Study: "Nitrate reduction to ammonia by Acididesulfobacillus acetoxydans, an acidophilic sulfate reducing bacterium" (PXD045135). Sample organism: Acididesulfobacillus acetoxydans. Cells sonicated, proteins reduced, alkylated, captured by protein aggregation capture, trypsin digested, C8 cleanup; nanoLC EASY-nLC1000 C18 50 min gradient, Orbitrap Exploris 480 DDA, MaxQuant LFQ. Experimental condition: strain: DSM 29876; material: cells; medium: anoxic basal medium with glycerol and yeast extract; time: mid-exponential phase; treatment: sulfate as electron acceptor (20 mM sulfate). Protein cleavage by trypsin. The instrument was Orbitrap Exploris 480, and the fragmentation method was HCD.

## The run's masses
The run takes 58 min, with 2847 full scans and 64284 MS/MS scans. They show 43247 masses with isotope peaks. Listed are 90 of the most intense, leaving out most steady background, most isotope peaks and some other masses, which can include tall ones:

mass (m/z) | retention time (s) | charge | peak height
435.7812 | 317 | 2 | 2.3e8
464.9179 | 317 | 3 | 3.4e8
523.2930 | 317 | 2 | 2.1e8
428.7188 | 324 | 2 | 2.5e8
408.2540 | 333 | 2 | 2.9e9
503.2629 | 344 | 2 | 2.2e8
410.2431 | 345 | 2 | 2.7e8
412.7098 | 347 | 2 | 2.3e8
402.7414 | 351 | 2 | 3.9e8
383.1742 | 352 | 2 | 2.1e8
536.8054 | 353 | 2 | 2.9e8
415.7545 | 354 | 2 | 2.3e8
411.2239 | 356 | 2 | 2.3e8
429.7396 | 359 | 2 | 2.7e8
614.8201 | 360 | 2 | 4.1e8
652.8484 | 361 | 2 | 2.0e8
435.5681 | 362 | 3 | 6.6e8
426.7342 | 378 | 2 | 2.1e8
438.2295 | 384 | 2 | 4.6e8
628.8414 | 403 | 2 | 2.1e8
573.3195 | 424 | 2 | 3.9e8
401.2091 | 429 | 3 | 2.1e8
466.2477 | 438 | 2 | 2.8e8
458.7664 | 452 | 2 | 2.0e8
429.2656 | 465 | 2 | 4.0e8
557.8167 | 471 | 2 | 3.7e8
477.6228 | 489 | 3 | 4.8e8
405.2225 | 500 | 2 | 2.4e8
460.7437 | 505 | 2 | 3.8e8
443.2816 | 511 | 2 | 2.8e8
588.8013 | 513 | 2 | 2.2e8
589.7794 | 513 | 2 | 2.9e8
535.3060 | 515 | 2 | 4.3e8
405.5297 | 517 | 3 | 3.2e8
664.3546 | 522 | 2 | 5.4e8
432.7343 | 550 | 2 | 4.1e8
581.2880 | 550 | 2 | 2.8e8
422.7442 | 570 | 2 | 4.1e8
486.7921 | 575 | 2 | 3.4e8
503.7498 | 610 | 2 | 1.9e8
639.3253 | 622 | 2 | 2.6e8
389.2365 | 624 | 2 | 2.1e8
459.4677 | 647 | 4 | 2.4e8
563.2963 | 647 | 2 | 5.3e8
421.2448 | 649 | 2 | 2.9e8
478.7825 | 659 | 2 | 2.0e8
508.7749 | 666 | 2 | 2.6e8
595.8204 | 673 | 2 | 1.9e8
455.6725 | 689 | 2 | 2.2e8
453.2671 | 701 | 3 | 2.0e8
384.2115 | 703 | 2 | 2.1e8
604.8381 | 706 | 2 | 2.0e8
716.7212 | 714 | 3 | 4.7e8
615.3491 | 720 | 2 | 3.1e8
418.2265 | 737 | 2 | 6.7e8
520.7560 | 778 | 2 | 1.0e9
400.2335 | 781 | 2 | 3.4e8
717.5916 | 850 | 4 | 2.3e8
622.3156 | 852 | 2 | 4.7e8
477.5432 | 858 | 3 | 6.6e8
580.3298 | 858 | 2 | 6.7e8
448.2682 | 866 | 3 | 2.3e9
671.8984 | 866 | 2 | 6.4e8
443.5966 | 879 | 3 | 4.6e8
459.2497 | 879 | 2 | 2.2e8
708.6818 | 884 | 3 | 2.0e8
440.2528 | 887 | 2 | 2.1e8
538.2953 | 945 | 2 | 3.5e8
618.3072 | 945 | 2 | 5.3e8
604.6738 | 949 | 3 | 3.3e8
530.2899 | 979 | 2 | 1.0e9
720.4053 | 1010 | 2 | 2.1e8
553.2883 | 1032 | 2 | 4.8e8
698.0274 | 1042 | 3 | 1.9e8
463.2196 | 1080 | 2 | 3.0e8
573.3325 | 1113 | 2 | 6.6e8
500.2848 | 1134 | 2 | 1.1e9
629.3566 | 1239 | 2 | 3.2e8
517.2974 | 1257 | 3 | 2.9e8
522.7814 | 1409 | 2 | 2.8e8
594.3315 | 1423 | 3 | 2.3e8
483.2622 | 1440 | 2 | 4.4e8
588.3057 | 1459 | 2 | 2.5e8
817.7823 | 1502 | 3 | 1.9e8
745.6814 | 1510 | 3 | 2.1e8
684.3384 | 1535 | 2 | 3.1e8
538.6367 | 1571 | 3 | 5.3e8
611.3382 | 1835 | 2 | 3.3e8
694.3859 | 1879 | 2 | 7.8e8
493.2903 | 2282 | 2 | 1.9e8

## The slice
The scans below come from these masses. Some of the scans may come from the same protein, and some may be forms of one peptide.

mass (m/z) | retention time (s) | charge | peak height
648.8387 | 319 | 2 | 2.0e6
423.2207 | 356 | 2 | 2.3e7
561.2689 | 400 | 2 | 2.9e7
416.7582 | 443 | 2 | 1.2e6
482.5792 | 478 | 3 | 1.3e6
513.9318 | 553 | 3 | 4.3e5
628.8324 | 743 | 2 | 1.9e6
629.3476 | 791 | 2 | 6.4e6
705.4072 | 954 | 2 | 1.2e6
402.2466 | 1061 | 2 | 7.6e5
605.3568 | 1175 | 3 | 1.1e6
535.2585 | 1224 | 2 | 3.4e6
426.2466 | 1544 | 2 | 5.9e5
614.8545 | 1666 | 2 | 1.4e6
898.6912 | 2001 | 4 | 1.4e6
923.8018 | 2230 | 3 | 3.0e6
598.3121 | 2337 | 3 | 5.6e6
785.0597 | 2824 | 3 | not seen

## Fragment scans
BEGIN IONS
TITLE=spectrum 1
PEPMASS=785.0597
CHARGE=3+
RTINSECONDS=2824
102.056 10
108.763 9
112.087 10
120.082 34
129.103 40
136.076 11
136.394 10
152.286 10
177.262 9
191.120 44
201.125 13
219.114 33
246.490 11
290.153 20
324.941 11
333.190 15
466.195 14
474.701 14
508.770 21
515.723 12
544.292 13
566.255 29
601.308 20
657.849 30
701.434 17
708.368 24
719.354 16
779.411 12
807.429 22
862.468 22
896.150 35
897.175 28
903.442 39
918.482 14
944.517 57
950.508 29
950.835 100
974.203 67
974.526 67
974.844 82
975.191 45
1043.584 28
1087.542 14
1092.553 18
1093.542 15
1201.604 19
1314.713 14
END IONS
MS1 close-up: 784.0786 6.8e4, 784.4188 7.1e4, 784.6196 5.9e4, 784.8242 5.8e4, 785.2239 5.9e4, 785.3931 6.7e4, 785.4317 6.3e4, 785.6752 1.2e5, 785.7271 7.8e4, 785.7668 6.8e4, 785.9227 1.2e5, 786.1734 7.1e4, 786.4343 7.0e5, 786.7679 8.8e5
ID: unknown

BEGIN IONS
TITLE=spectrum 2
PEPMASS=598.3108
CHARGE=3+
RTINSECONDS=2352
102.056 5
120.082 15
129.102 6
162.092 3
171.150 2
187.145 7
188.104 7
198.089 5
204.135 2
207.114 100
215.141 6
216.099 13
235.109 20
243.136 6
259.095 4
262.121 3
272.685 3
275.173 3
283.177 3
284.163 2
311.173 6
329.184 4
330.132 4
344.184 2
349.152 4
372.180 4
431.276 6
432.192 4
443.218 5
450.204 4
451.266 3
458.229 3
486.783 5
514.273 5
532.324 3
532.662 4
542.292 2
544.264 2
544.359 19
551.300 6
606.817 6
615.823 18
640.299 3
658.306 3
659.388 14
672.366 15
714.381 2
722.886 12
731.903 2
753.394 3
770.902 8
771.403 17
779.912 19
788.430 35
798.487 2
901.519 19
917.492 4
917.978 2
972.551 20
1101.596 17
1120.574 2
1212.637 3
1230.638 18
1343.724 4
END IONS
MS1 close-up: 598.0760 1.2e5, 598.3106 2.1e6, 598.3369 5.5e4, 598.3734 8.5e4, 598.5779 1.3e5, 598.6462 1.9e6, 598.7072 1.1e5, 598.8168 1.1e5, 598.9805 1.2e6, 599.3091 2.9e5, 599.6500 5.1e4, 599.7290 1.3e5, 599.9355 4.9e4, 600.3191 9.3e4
ID: SFNTIEEAIEDIRAGK
Assignment confidence: 0.99
Runners-up: none in contention
From: Riboflavin biosynthesis protein RibBA (ribBA, A0A8S0WGE8)
Labelled peaks: 207.114 a2, 788.430 y7, 972.551 y9, 235.109 b2, 779.912 y14²⁺, 901.519 y8, 544.359 y5, 615.823 y11²⁺, 1230.638 y11, 1101.596 y10, 771.403 y7-NH3, 120.082 immonium F, 672.366 y12²⁺, 659.388 y6, 216.099 internal NT, 722.886 y13²⁺, 770.902 y14-H2O²⁺, 187.145 internal TI-CO, 188.104 internal NT-CO, 606.817 y11-H2O²⁺, 311.173 internal NTI-H2O, 551.300 y10²⁺, 431.276 y4, 129.102 y1-H2O, 215.141 internal TI, 243.136 internal IE, 198.089 internal NT-H2O, 486.783 y9²⁺, 443.218 internal IEEA, 102.056 immonium E, 330.132 internal EEA, 450.204 b4, 329.184 internal NTI, 372.180 internal IEE, 432.192 b4-H2O, 259.095 internal EE, 349.152 b3, 1343.724 y12, 262.121 internal FN, 275.173 y3, 451.266 y8²⁺, 1212.637 y11-H2O, 458.229 internal NTIE, 272.685 y5²⁺, 344.184 internal TIE, 542.292 y10-H2O²⁺, 204.135 y2, 714.381 y13-NH3²⁺

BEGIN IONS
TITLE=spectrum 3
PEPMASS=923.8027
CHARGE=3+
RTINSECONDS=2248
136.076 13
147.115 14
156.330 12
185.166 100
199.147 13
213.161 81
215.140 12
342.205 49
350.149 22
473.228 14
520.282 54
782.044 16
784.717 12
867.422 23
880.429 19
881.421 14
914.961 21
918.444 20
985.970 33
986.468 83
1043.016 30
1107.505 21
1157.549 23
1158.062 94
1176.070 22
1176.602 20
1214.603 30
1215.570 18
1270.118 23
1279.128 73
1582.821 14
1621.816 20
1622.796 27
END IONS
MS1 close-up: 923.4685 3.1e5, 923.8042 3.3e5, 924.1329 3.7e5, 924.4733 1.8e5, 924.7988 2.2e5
ID: LVEITELPDHPWFTASQ[+0.9840]FHPEFK
Assignment confidence: 0.75
Runners-up: none of these, probability 0.25
From: CTP synthase (pyrG, A0A8S0XAF1), if the peptide is right
Labelled peaks: 185.166 a2, 1158.062 y19²⁺, 986.468 y16²⁺, 213.161 b2, 1279.128 y21²⁺, 520.282 y4, 342.205 b3, 1043.016 y17²⁺, 1214.603 y20²⁺, 1622.796 y13, 1270.118 y21-H2O²⁺, 350.149 internal PDH, 880.429 y14²⁺, 147.115 y1, 473.228 internal EITE, 215.140 internal IT

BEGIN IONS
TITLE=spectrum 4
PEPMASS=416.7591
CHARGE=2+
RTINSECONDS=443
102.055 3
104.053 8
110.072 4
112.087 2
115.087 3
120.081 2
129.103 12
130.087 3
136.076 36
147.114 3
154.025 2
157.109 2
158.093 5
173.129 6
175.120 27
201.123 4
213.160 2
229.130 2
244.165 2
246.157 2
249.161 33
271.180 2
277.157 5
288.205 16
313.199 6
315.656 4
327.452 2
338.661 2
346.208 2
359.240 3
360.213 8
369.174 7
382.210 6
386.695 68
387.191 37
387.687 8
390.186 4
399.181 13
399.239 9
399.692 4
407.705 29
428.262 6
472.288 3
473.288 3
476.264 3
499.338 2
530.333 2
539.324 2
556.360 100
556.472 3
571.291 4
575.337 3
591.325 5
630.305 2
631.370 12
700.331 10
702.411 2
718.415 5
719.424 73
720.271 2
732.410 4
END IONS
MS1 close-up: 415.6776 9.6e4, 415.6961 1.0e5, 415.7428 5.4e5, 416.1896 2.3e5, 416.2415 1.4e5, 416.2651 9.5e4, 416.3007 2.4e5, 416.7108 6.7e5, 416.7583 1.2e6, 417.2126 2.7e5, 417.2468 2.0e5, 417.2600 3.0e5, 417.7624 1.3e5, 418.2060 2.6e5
ID: IYGVRPK
Assignment confidence: 0.95
Runners-up: none in contention
From: Histidinol-phosphatase (DEACI_0229, A0A8S0Y090)
Labelled peaks: 556.360 y5, 719.424 y6, 136.076 immonium Y, 249.161 a2, 129.103 y1-H2O, 360.213 y6²⁺, 313.199 internal GVR, 277.157 b2, 130.087 y1-NH3, 147.114 y1, 476.264 internal YGVR, 499.338 y4, 112.087 immonium R-NH3, 244.165 y2

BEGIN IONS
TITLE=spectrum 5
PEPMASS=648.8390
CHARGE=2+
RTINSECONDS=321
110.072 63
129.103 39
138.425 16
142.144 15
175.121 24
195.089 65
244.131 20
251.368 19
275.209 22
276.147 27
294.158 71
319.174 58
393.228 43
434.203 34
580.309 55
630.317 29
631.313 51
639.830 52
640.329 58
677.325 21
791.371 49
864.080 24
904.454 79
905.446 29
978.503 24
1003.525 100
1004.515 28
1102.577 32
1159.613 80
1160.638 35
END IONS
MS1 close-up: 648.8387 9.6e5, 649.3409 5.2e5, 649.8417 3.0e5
ID: HGVVLNKDDGSR
Assignment confidence: 0.99
Runners-up: none in contention
From: 4Fe-4S binding domain protein (DEACI_1026, A0A8S0VW55)
Labelled peaks: 1003.525 y9, 1159.613 y11, 904.454 y8, 294.158 b3, 195.089 b2, 110.072 immonium H, 319.174 y3, 640.329 precursor-NH3²⁺, 580.309 y11²⁺, 639.830 precursor-H2O²⁺, 791.371 y7, 393.228 b4, 434.203 y4, 276.147 b3-H2O, 978.503 b9, 175.121 y1, 677.325 y6, 244.131 internal KD

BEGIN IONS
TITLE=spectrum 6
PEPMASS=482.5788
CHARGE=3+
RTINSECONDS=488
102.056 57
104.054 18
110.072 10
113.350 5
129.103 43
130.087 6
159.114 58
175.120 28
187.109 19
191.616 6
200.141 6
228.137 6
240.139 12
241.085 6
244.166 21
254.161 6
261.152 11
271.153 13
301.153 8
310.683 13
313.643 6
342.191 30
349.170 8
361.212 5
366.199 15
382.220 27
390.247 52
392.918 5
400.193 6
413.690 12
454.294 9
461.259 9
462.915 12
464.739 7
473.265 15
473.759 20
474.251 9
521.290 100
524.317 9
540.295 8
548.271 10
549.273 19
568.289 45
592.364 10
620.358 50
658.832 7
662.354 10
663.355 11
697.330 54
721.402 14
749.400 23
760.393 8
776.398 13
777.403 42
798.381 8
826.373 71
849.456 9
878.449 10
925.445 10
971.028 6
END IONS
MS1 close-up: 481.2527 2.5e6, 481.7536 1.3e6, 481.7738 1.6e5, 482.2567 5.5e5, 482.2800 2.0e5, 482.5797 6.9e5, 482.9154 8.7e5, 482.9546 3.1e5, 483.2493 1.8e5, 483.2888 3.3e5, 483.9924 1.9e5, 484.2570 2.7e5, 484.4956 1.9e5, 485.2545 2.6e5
ID: NRAPEEEVMSKR
Assignment confidence: 0.99
Runners-up: none in contention
From: Sulfur carrier protein FdhD (fdhD, A0A8S0W2J8)
Labelled peaks: 521.290 y4, 826.373 b7, 102.056 immonium E, 697.330 b6, 390.247 y3, 620.358 y5, 568.289 b5, 342.191 b3, 175.120 y1, 749.400 y6, 104.054 immonium M, 366.199 y6-H2O²⁺, 310.683 y5²⁺, 271.153 b2, 413.690 b7²⁺, 261.152 y4²⁺, 925.445 b8, 878.449 y7, 349.170 b6²⁺, 798.381 a7, 540.295 a5

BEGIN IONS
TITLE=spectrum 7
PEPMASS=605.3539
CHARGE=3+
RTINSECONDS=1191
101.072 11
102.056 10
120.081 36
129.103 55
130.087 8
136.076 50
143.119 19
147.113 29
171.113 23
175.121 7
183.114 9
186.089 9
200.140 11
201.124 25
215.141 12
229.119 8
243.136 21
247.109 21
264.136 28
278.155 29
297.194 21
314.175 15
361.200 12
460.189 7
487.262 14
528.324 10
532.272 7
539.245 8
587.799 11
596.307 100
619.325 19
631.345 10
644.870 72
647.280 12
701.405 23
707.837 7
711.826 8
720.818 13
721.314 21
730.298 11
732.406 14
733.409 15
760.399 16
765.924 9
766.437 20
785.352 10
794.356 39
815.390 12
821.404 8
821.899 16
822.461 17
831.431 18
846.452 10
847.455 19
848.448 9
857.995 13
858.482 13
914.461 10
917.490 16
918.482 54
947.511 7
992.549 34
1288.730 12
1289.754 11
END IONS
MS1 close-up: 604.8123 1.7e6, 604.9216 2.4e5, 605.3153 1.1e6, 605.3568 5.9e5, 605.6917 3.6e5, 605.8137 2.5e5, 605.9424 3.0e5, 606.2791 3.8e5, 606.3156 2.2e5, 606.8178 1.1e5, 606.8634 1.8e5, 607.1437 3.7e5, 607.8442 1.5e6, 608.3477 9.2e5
ID: VAIEIPAKPENTKYLK
Assignment confidence: 0.99
Runners-up: none in contention
From: Riboflavin biosynthesis protein RibBA (ribBA, A0A8S0WGE8)
Labelled peaks: 644.870 y11²⁺, 129.103 y1-H2O, 136.076 immonium Y, 992.549 y8, 147.113 y1, 701.405 y12²⁺, 171.113 b2, 297.194 internal PAK, 766.437 y6, 143.119 a2, 822.461 y14²⁺, 857.995 y15²⁺, 1288.730 y11, 102.056 immonium E, 765.924 y13²⁺, 130.087 y1-NH3
Likely interfering peptide: QYANLNQVMK, charge 2, m/z 604.81; its peaks: 278.155 y2, 619.325 y5, 732.406 y6, 846.452 y7, 917.490 y8

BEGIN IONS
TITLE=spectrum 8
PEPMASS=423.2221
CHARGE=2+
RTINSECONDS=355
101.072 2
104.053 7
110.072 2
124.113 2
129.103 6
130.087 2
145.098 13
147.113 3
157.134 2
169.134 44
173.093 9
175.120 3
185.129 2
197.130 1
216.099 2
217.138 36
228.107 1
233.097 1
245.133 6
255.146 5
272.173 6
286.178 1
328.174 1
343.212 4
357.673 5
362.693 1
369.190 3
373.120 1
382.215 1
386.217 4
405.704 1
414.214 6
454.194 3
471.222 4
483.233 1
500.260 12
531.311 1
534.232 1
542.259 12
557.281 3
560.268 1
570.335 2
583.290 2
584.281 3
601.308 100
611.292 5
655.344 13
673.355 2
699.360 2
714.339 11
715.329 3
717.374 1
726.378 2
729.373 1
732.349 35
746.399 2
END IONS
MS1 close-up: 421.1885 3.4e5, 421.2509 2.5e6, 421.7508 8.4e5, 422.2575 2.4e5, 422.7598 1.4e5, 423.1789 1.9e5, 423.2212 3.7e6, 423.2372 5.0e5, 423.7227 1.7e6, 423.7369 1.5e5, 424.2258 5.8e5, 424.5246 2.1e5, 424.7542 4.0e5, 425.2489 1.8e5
ID: LMTNNPR
Assignment confidence: 0.99
Runners-up: none in contention
From: Riboflavin biosynthesis protein RibBA (ribBA, A0A8S0WGE8)
Labelled peaks: 601.308 y5, 217.138 a2, 732.349 y6, 500.260 y4, 714.339 y6-H2O, 104.053 immonium M, 272.173 y2, 245.133 b2, 414.214 precursor-H2O²⁺, 357.673 y6-H2O²⁺, 255.146 y2-NH3, 386.217 y3, 715.329 y6-NH3, 584.281 y5-NH3, 369.190 y3-NH3, 175.120 y1, 216.099 internal TN, 233.097 internal MT, 328.174 b3-H2O, 483.233 y4-NH3

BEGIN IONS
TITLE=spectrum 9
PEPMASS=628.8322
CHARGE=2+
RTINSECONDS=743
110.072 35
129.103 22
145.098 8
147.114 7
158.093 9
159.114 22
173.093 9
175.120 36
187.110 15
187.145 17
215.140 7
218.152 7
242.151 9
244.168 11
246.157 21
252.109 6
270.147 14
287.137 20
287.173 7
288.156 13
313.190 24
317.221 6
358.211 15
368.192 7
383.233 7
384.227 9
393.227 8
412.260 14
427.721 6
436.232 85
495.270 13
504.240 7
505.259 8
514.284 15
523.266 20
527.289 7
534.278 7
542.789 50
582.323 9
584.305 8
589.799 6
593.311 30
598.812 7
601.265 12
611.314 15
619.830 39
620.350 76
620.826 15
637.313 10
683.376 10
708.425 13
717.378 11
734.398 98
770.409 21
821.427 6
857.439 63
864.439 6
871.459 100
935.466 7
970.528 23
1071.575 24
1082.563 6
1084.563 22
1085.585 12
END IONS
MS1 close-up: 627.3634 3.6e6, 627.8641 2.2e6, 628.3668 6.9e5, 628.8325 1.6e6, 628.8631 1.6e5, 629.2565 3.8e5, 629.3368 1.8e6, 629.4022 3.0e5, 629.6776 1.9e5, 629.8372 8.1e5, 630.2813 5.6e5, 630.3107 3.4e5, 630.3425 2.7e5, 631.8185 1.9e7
ID: ATGGVHNGGLAFR
Assignment confidence: 0.99
Runners-up: none in contention
From: Sulfur carrier protein FdhD (fdhD, A0A8S0W2J8)
Labelled peaks: 871.459 y8, 734.398 y7, 436.232 y8²⁺, 620.350 y6, 542.789 y11²⁺, 619.830 precursor-H2O²⁺, 175.120 y1, 110.072 immonium H, 593.311 y12²⁺, 970.528 y9, 1084.563 y11, 523.266 b6, 287.137 b4, 514.284 y10²⁺, 495.270 a6, 717.378 y7-NH3, 637.313 b7, 158.093 y1-NH3, 173.093 b2, 242.151 internal GLA, 584.305 y12-H2O²⁺, 145.098 a2, 393.227 y3, 505.259 b6-H2O, 534.278 y11-NH3²⁺, 368.192 b5-H2O, 252.109 internal HN, 864.439 b10, 427.721 y8-NH3²⁺

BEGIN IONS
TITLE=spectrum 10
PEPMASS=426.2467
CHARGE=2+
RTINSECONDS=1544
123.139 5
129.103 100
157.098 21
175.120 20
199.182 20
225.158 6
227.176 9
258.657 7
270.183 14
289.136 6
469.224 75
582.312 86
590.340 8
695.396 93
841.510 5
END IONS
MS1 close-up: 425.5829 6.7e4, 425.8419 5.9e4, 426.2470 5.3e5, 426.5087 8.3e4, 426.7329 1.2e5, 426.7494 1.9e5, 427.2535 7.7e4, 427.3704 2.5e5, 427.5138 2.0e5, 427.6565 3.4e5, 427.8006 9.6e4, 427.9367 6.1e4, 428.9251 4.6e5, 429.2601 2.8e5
ID: GVLLYMR
Assignment confidence: 0.99
Runners-up: none in contention
From: Riboflavin biosynthesis protein RibBA (ribBA, A0A8S0WGE8)
Labelled peaks: 129.103 a2, 695.396 y5, 582.312 y4, 469.224 y3, 157.098 b2, 175.120 y1, 199.182 internal LL-CO, 270.183 b3, 227.176 internal LL, 289.136 y2-NH3

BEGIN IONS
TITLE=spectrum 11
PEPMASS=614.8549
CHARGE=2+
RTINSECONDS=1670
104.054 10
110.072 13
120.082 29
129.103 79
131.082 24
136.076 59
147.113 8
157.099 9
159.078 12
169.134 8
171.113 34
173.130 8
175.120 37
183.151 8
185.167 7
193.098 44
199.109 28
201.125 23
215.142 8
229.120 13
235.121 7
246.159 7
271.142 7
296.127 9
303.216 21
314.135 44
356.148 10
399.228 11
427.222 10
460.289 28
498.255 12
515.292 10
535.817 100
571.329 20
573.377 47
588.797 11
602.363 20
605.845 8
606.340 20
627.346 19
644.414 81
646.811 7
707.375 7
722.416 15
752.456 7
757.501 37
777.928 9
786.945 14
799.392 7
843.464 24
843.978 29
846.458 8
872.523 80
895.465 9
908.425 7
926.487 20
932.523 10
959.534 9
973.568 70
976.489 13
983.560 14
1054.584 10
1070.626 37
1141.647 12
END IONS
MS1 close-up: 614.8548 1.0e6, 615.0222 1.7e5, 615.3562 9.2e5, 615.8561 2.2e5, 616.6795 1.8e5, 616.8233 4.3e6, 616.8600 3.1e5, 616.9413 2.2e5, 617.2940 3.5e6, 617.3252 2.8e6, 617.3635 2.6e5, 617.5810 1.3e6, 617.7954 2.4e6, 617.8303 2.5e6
ID: SAPTDLALTLAR
Assignment confidence: 0.99
Runners-up: none in contention
From: Sulfur carrier protein FdhD (fdhD, A0A8S0W2J8)
Labelled peaks: 535.817 y10²⁺, 644.414 y6, 872.523 y8, 973.568 y9, 573.377 y5, 314.135 internal PTD, 175.120 y1, 757.501 y7, 1070.626 y10, 171.113 internal PT-CO, 460.289 y4, 199.109 internal PT, 131.082 a2, 201.125 internal DL-CO, 606.340 precursor-NH3²⁺, 571.329 y11²⁺, 983.560 b10, 229.120 internal DL, 159.078 b2, 1141.647 y11, 498.255 internal PTDLA, 1054.584 b11, 427.222 internal PTDL, 296.127 internal PTD-H2O, 605.845 precursor-H2O²⁺, 215.142 internal LT, 246.159 y2

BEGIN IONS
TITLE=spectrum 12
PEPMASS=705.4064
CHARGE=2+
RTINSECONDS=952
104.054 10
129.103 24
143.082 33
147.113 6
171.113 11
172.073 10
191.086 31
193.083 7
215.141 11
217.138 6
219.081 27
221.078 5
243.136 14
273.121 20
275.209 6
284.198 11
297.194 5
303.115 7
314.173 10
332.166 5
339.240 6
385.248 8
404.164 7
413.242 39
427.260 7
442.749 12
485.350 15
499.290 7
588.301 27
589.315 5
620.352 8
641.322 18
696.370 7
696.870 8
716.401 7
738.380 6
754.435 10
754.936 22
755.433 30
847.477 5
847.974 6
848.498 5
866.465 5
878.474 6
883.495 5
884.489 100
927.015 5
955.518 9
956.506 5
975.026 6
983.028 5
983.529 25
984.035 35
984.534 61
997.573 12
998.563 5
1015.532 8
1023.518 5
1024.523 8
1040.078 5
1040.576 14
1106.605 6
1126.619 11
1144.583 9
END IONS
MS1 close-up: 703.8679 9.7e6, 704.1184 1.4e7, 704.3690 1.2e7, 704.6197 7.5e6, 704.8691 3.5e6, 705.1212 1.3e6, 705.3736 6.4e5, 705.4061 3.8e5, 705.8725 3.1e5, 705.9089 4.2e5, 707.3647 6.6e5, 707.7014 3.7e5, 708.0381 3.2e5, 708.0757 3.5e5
Relative to scan 7, the neutral mass is about 404.24 Da lighter. Recurring here: scan 7's b2 and y1. Moved by the same mass, divided by the ion's charge: that scan's y8 to 588.301 (y5 here), y11 to 884.489 (y8 here), y11²⁺ to 442.749 (y8²⁺ here), y12²⁺ to 499.290 (y9²⁺ here), y14²⁺ to 620.352 (y11²⁺ here).
ID: VAIEIPAKPENTK
Assignment confidence: 0.99
Runners-up: none in contention
From: Riboflavin biosynthesis protein RibBA (ribBA, A0A8S0WGE8)
Labelled peaks: 884.489 y8, 413.242 b4, 588.301 y5, 129.103 y1-H2O, 997.573 y9, 442.749 y8²⁺, 171.113 b2, 284.198 b3, 1126.619 y10, 314.173 internal AIE, 385.248 a4, 620.352 y11²⁺, 427.260 internal AIEI, 716.401 y6, 499.290 y9²⁺, 147.113 y1, 297.194 internal PAK

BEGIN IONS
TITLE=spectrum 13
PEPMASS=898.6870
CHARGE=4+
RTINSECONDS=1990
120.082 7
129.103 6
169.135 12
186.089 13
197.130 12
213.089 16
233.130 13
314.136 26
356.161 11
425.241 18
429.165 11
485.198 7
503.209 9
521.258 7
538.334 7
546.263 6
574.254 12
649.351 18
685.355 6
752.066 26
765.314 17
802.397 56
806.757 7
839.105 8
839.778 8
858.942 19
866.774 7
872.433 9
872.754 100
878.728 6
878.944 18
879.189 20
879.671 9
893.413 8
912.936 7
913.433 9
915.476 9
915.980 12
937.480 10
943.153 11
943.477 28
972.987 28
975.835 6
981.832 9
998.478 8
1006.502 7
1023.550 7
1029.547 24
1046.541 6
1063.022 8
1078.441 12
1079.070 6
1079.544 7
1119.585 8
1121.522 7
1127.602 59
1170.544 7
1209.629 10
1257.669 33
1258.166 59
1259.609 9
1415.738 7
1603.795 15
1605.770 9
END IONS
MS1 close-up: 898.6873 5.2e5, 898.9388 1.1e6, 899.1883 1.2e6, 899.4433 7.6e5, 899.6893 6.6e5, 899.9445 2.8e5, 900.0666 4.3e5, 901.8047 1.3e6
ID: ANSTEFDPDTPYPVIDILPEQKDIEDKGGTMR
Assignment confidence: 0.99
Runners-up: none in contention
From: CTP synthase (pyrG, A0A8S0XAF1)
Labelled peaks: 1127.602 y20²⁺, 1258.166 y22²⁺ 13C, 802.397 y14²⁺, 1257.669 y22²⁺, 972.987 y17²⁺, 752.066 y20³⁺, 314.136 internal PDT, 1029.547 y18²⁺, 858.942 y15²⁺, 425.241 internal PVID, 649.351 y6, 765.314 b7, 213.089 internal DP, 1603.795 y14, 186.089 b2, 915.980 y16²⁺ 13C, 1078.441 b10, 197.130 internal PV, 169.135 internal PV-CO, 574.254 internal PDTPY, 943.153 y25³⁺, 429.165 internal DPDT, 356.161 b4-H2O, 503.209 b5, 915.476 y16²⁺, 893.413 y8, 485.198 b5-H2O, 1006.502 y9, 521.258 y5, 1121.522 y10, 120.082 immonium F, 1079.070 y19²⁺

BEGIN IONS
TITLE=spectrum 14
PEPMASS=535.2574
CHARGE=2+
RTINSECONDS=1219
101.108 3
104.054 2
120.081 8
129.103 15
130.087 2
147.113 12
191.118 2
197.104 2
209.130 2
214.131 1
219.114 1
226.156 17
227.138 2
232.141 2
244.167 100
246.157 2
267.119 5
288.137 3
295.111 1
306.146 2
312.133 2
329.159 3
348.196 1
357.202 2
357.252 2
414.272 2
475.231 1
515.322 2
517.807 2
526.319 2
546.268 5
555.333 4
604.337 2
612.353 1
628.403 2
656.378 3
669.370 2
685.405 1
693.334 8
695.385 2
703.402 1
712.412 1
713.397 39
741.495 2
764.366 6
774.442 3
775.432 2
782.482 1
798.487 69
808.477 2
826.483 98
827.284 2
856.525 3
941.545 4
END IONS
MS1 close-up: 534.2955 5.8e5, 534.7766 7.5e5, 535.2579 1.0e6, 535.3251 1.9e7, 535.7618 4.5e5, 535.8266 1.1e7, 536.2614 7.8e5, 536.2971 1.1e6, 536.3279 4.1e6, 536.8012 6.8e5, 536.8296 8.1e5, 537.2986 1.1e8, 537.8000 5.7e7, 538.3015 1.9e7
ID: ASFAFANDAR
Assignment confidence: 0.90
Runners-up: none in contention
From: Sulfur carrier protein FdhD (fdhD, A0A8S0W2J8)
Labelled peaks: 693.334 y6, 120.081 immonium F, 764.366 y7, 546.268 y5, 288.137 b3-H2O, 246.157 y2, 306.146 b3, 475.231 y4
Likely interfering peptide: GRDLLTGLPK, charge 2, m/z 535.33; its peaks: 147.113 y1, 214.131 b2, 244.167 y2, 329.159 b3, 357.252 y3, 414.272 y4, 515.322 y5, 628.403 y6, 656.378 b6, 713.397 b7, 741.495 y7, 826.483 b8

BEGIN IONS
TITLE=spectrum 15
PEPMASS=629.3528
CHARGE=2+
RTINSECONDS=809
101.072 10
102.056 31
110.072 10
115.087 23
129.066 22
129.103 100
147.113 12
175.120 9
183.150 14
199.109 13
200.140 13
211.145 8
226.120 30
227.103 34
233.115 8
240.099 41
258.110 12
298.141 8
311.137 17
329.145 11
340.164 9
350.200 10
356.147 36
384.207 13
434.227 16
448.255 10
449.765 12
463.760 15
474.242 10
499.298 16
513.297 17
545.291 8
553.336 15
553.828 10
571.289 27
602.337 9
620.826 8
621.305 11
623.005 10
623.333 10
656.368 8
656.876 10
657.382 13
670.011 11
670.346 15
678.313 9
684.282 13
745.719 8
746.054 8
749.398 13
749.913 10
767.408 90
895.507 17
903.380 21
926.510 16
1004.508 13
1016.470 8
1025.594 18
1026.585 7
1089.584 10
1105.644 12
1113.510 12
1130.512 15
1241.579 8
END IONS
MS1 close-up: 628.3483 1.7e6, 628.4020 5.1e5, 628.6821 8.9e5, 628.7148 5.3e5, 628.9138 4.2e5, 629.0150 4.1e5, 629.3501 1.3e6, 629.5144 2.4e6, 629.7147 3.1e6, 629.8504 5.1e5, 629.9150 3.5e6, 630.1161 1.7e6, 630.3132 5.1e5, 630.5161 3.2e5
ID: none found
Seems to contain ions of: EQAPEEPQNLSTNRDEAEPLKPVHTGEK, charge 5, m/z 629.51; its peaks: 147.113 y1, 258.110 b2, 329.145 b3, 434.227 y4, 684.282 b6, 767.408 y7, 1105.644 y10

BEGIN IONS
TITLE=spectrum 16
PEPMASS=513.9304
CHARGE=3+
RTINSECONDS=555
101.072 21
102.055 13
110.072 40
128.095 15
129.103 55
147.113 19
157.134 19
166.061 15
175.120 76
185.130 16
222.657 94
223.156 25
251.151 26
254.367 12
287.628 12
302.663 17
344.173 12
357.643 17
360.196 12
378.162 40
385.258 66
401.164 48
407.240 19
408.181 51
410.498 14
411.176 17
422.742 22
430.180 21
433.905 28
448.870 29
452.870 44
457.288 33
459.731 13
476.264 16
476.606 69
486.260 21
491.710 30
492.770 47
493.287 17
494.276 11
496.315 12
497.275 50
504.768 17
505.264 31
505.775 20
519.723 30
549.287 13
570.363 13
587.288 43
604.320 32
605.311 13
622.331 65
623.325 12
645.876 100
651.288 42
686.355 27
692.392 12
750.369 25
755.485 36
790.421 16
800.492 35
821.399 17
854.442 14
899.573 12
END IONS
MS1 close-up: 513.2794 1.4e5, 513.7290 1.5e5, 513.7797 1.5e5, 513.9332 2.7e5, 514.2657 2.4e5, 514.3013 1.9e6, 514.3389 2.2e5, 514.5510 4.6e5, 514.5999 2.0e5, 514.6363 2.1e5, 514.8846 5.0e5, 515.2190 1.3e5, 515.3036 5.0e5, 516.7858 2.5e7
ID: HLGVSQPAVSNQM[+15.9949]R
Assignment confidence: 0.99
Runners-up: none in contention
From: Transcription regulator HTH, LysR (DEACI_1906, A0A8S0WFQ0)
Labelled peaks: 175.120 y1, 622.331 b6, 587.288 y5-CH4SO, 651.288 y5, 110.072 immonium H, 604.320 b6-H2O, 251.151 b2, 223.156 a2, 750.369 y6, 101.072 immonium Q, 407.240 b4, 302.663 b6-H2O²⁺, 821.399 y7, 476.264 b5-H2O, 790.421 b8, 459.731 y8²⁺, 605.311 b6-NH3, 360.196 b7²⁺, 494.276 b5

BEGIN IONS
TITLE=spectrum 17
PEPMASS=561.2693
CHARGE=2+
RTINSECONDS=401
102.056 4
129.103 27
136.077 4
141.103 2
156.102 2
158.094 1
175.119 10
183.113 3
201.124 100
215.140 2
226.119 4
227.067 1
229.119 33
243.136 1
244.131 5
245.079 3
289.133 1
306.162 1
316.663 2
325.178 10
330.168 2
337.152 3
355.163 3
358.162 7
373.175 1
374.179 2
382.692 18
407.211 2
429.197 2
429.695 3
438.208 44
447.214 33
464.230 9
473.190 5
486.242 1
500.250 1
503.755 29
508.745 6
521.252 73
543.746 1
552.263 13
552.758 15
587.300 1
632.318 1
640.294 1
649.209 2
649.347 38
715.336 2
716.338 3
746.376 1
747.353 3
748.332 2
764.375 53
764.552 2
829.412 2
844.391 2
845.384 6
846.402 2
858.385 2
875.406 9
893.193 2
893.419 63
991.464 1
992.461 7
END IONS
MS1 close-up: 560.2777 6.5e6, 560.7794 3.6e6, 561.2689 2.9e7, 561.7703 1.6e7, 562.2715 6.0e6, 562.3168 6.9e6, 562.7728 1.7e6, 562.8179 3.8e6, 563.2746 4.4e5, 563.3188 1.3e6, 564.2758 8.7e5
Compared with scan 13, this peptide measures about 2470.19 Da lighter. The peaks in common include that scan's y5, y6 and y8.
ID: DIEDKGGTMR
Assignment confidence: 0.99
Runners-up: none in contention
From: CTP synthase (pyrG, A0A8S0XAF1)
Labelled peaks: 201.124 a2, 521.252 y5, 893.419 y8, 764.375 y7, 438.208 y8-H2O²⁺, 649.347 y6, 229.119 b2, 447.214 y8²⁺, 503.755 y9²⁺, 382.692 y7²⁺, 552.758 precursor-NH3²⁺, 552.263 precursor-H2O²⁺, 175.119 y1, 325.178 y6²⁺, 875.406 y8-H2O, 464.230 y4, 358.162 b3, 244.131 internal DK, 473.190 b4, 102.056 immonium E, 245.079 internal ED, 355.163 internal EDK-H2O, 747.353 y7-NH3, 374.179 y7-NH3²⁺, 215.140 internal IE-CO, 316.663 y6-NH3²⁺, 407.211 y3, 715.336 b7, 330.168 a3, 243.136 internal IE, 640.294 b6-H2O, 632.318 y6-NH3, 373.175 internal EDK, 306.162 y2, 227.067 internal ED-H2O, 158.094 y1-NH3, 289.133 y2-NH3

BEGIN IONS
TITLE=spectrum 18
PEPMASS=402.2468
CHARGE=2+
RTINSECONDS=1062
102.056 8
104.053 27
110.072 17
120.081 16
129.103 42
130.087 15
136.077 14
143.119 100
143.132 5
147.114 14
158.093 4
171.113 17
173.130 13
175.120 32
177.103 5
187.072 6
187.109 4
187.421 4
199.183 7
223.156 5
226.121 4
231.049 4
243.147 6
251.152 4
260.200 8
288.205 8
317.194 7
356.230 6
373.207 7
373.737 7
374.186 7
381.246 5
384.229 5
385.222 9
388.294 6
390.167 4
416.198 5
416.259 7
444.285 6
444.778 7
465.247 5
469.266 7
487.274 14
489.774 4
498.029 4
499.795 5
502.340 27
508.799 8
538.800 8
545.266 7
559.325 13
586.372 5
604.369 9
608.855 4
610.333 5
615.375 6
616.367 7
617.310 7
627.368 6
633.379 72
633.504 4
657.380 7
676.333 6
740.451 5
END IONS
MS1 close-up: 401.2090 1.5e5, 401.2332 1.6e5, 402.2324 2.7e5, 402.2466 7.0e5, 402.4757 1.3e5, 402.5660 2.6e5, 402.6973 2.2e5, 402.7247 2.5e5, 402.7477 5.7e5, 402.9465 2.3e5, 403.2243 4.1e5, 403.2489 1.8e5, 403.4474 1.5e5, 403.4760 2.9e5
ID: GLMNKLK
Assignment confidence: 0.99
Runners-up: none in contention
From: Riboflavin biosynthesis protein RibBA (ribBA, A0A8S0WGE8)
Labelled peaks: 143.119 a2, 633.379 y5, 129.103 y1-H2O, 502.340 y4, 104.053 immonium M, 171.113 b2, 130.087 y1-NH3, 487.274 internal LMNK, 147.114 y1, 260.200 y2, 373.737 y6²⁺, 317.194 y5²⁺, 657.380 b6, 374.186 internal MNK, 388.294 y3, 356.230 internal NKL, 243.147 internal NK, 416.198 b4

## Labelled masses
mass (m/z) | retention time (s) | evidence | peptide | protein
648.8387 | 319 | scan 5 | HGVVLNKDDGSR | 4Fe-4S binding domain protein (A0A8S0VW55)
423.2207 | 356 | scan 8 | LMTNNPR | ribBA
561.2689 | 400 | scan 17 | DIEDKGGTMR | pyrG
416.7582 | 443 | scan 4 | IYGVRPK | Histidinol-phosphatase (A0A8S0Y090)
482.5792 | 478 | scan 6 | NRAPEEEVMSKR | fdhD
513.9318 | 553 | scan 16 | HLGVSQPAVSNQM[+15.9949]R | Transcription regulator HTH, LysR (A0A8S0WFQ0)
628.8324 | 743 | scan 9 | ATGGVHNGGLAFR | fdhD
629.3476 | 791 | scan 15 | unknown | -
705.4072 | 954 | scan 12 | VAIEIPAKPENTK | ribBA
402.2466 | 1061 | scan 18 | GLMNKLK | ribBA
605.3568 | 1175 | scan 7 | VAIEIPAKPENTKYLK | ribBA
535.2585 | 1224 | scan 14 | ASFAFANDAR | fdhD
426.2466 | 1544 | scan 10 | GVLLYMR | ribBA
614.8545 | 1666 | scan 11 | SAPTDLALTLAR | fdhD
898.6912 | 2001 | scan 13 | ANSTEFDPDTPYPVIDILPEQKDIEDKGGTMR | pyrG
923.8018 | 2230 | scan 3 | LVEITELPDHPWFTASQ[+0.9840]FHPEFK (uncertain) | pyrG, if the peptide is right
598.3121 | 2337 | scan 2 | SFNTIEEAIEDIRAGK | ribBA
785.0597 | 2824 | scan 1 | unknown | -

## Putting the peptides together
- Scans 2, 7, 8, 10, 12 and 18: 6 peptides of Riboflavin biosynthesis protein RibBA (ribBA, A0A8S0WGE8). These scans cover residues 2-17, 286-292, 299-305, 349-355 and 371-386 of its 400 residues.
- Scans 6, 9, 11 and 14: 4 peptides of Sulfur carrier protein FdhD (fdhD, A0A8S0W2J8). These scans cover residues 87-98, 109-118, 149-161 and 222-233 of its 262 residues.
- Scans 13 and 17: 2 peptides of CTP synthase (pyrG, A0A8S0XAF1). These scans cover residues 402-433 of its 535 residues. Scan 3 may belong here too.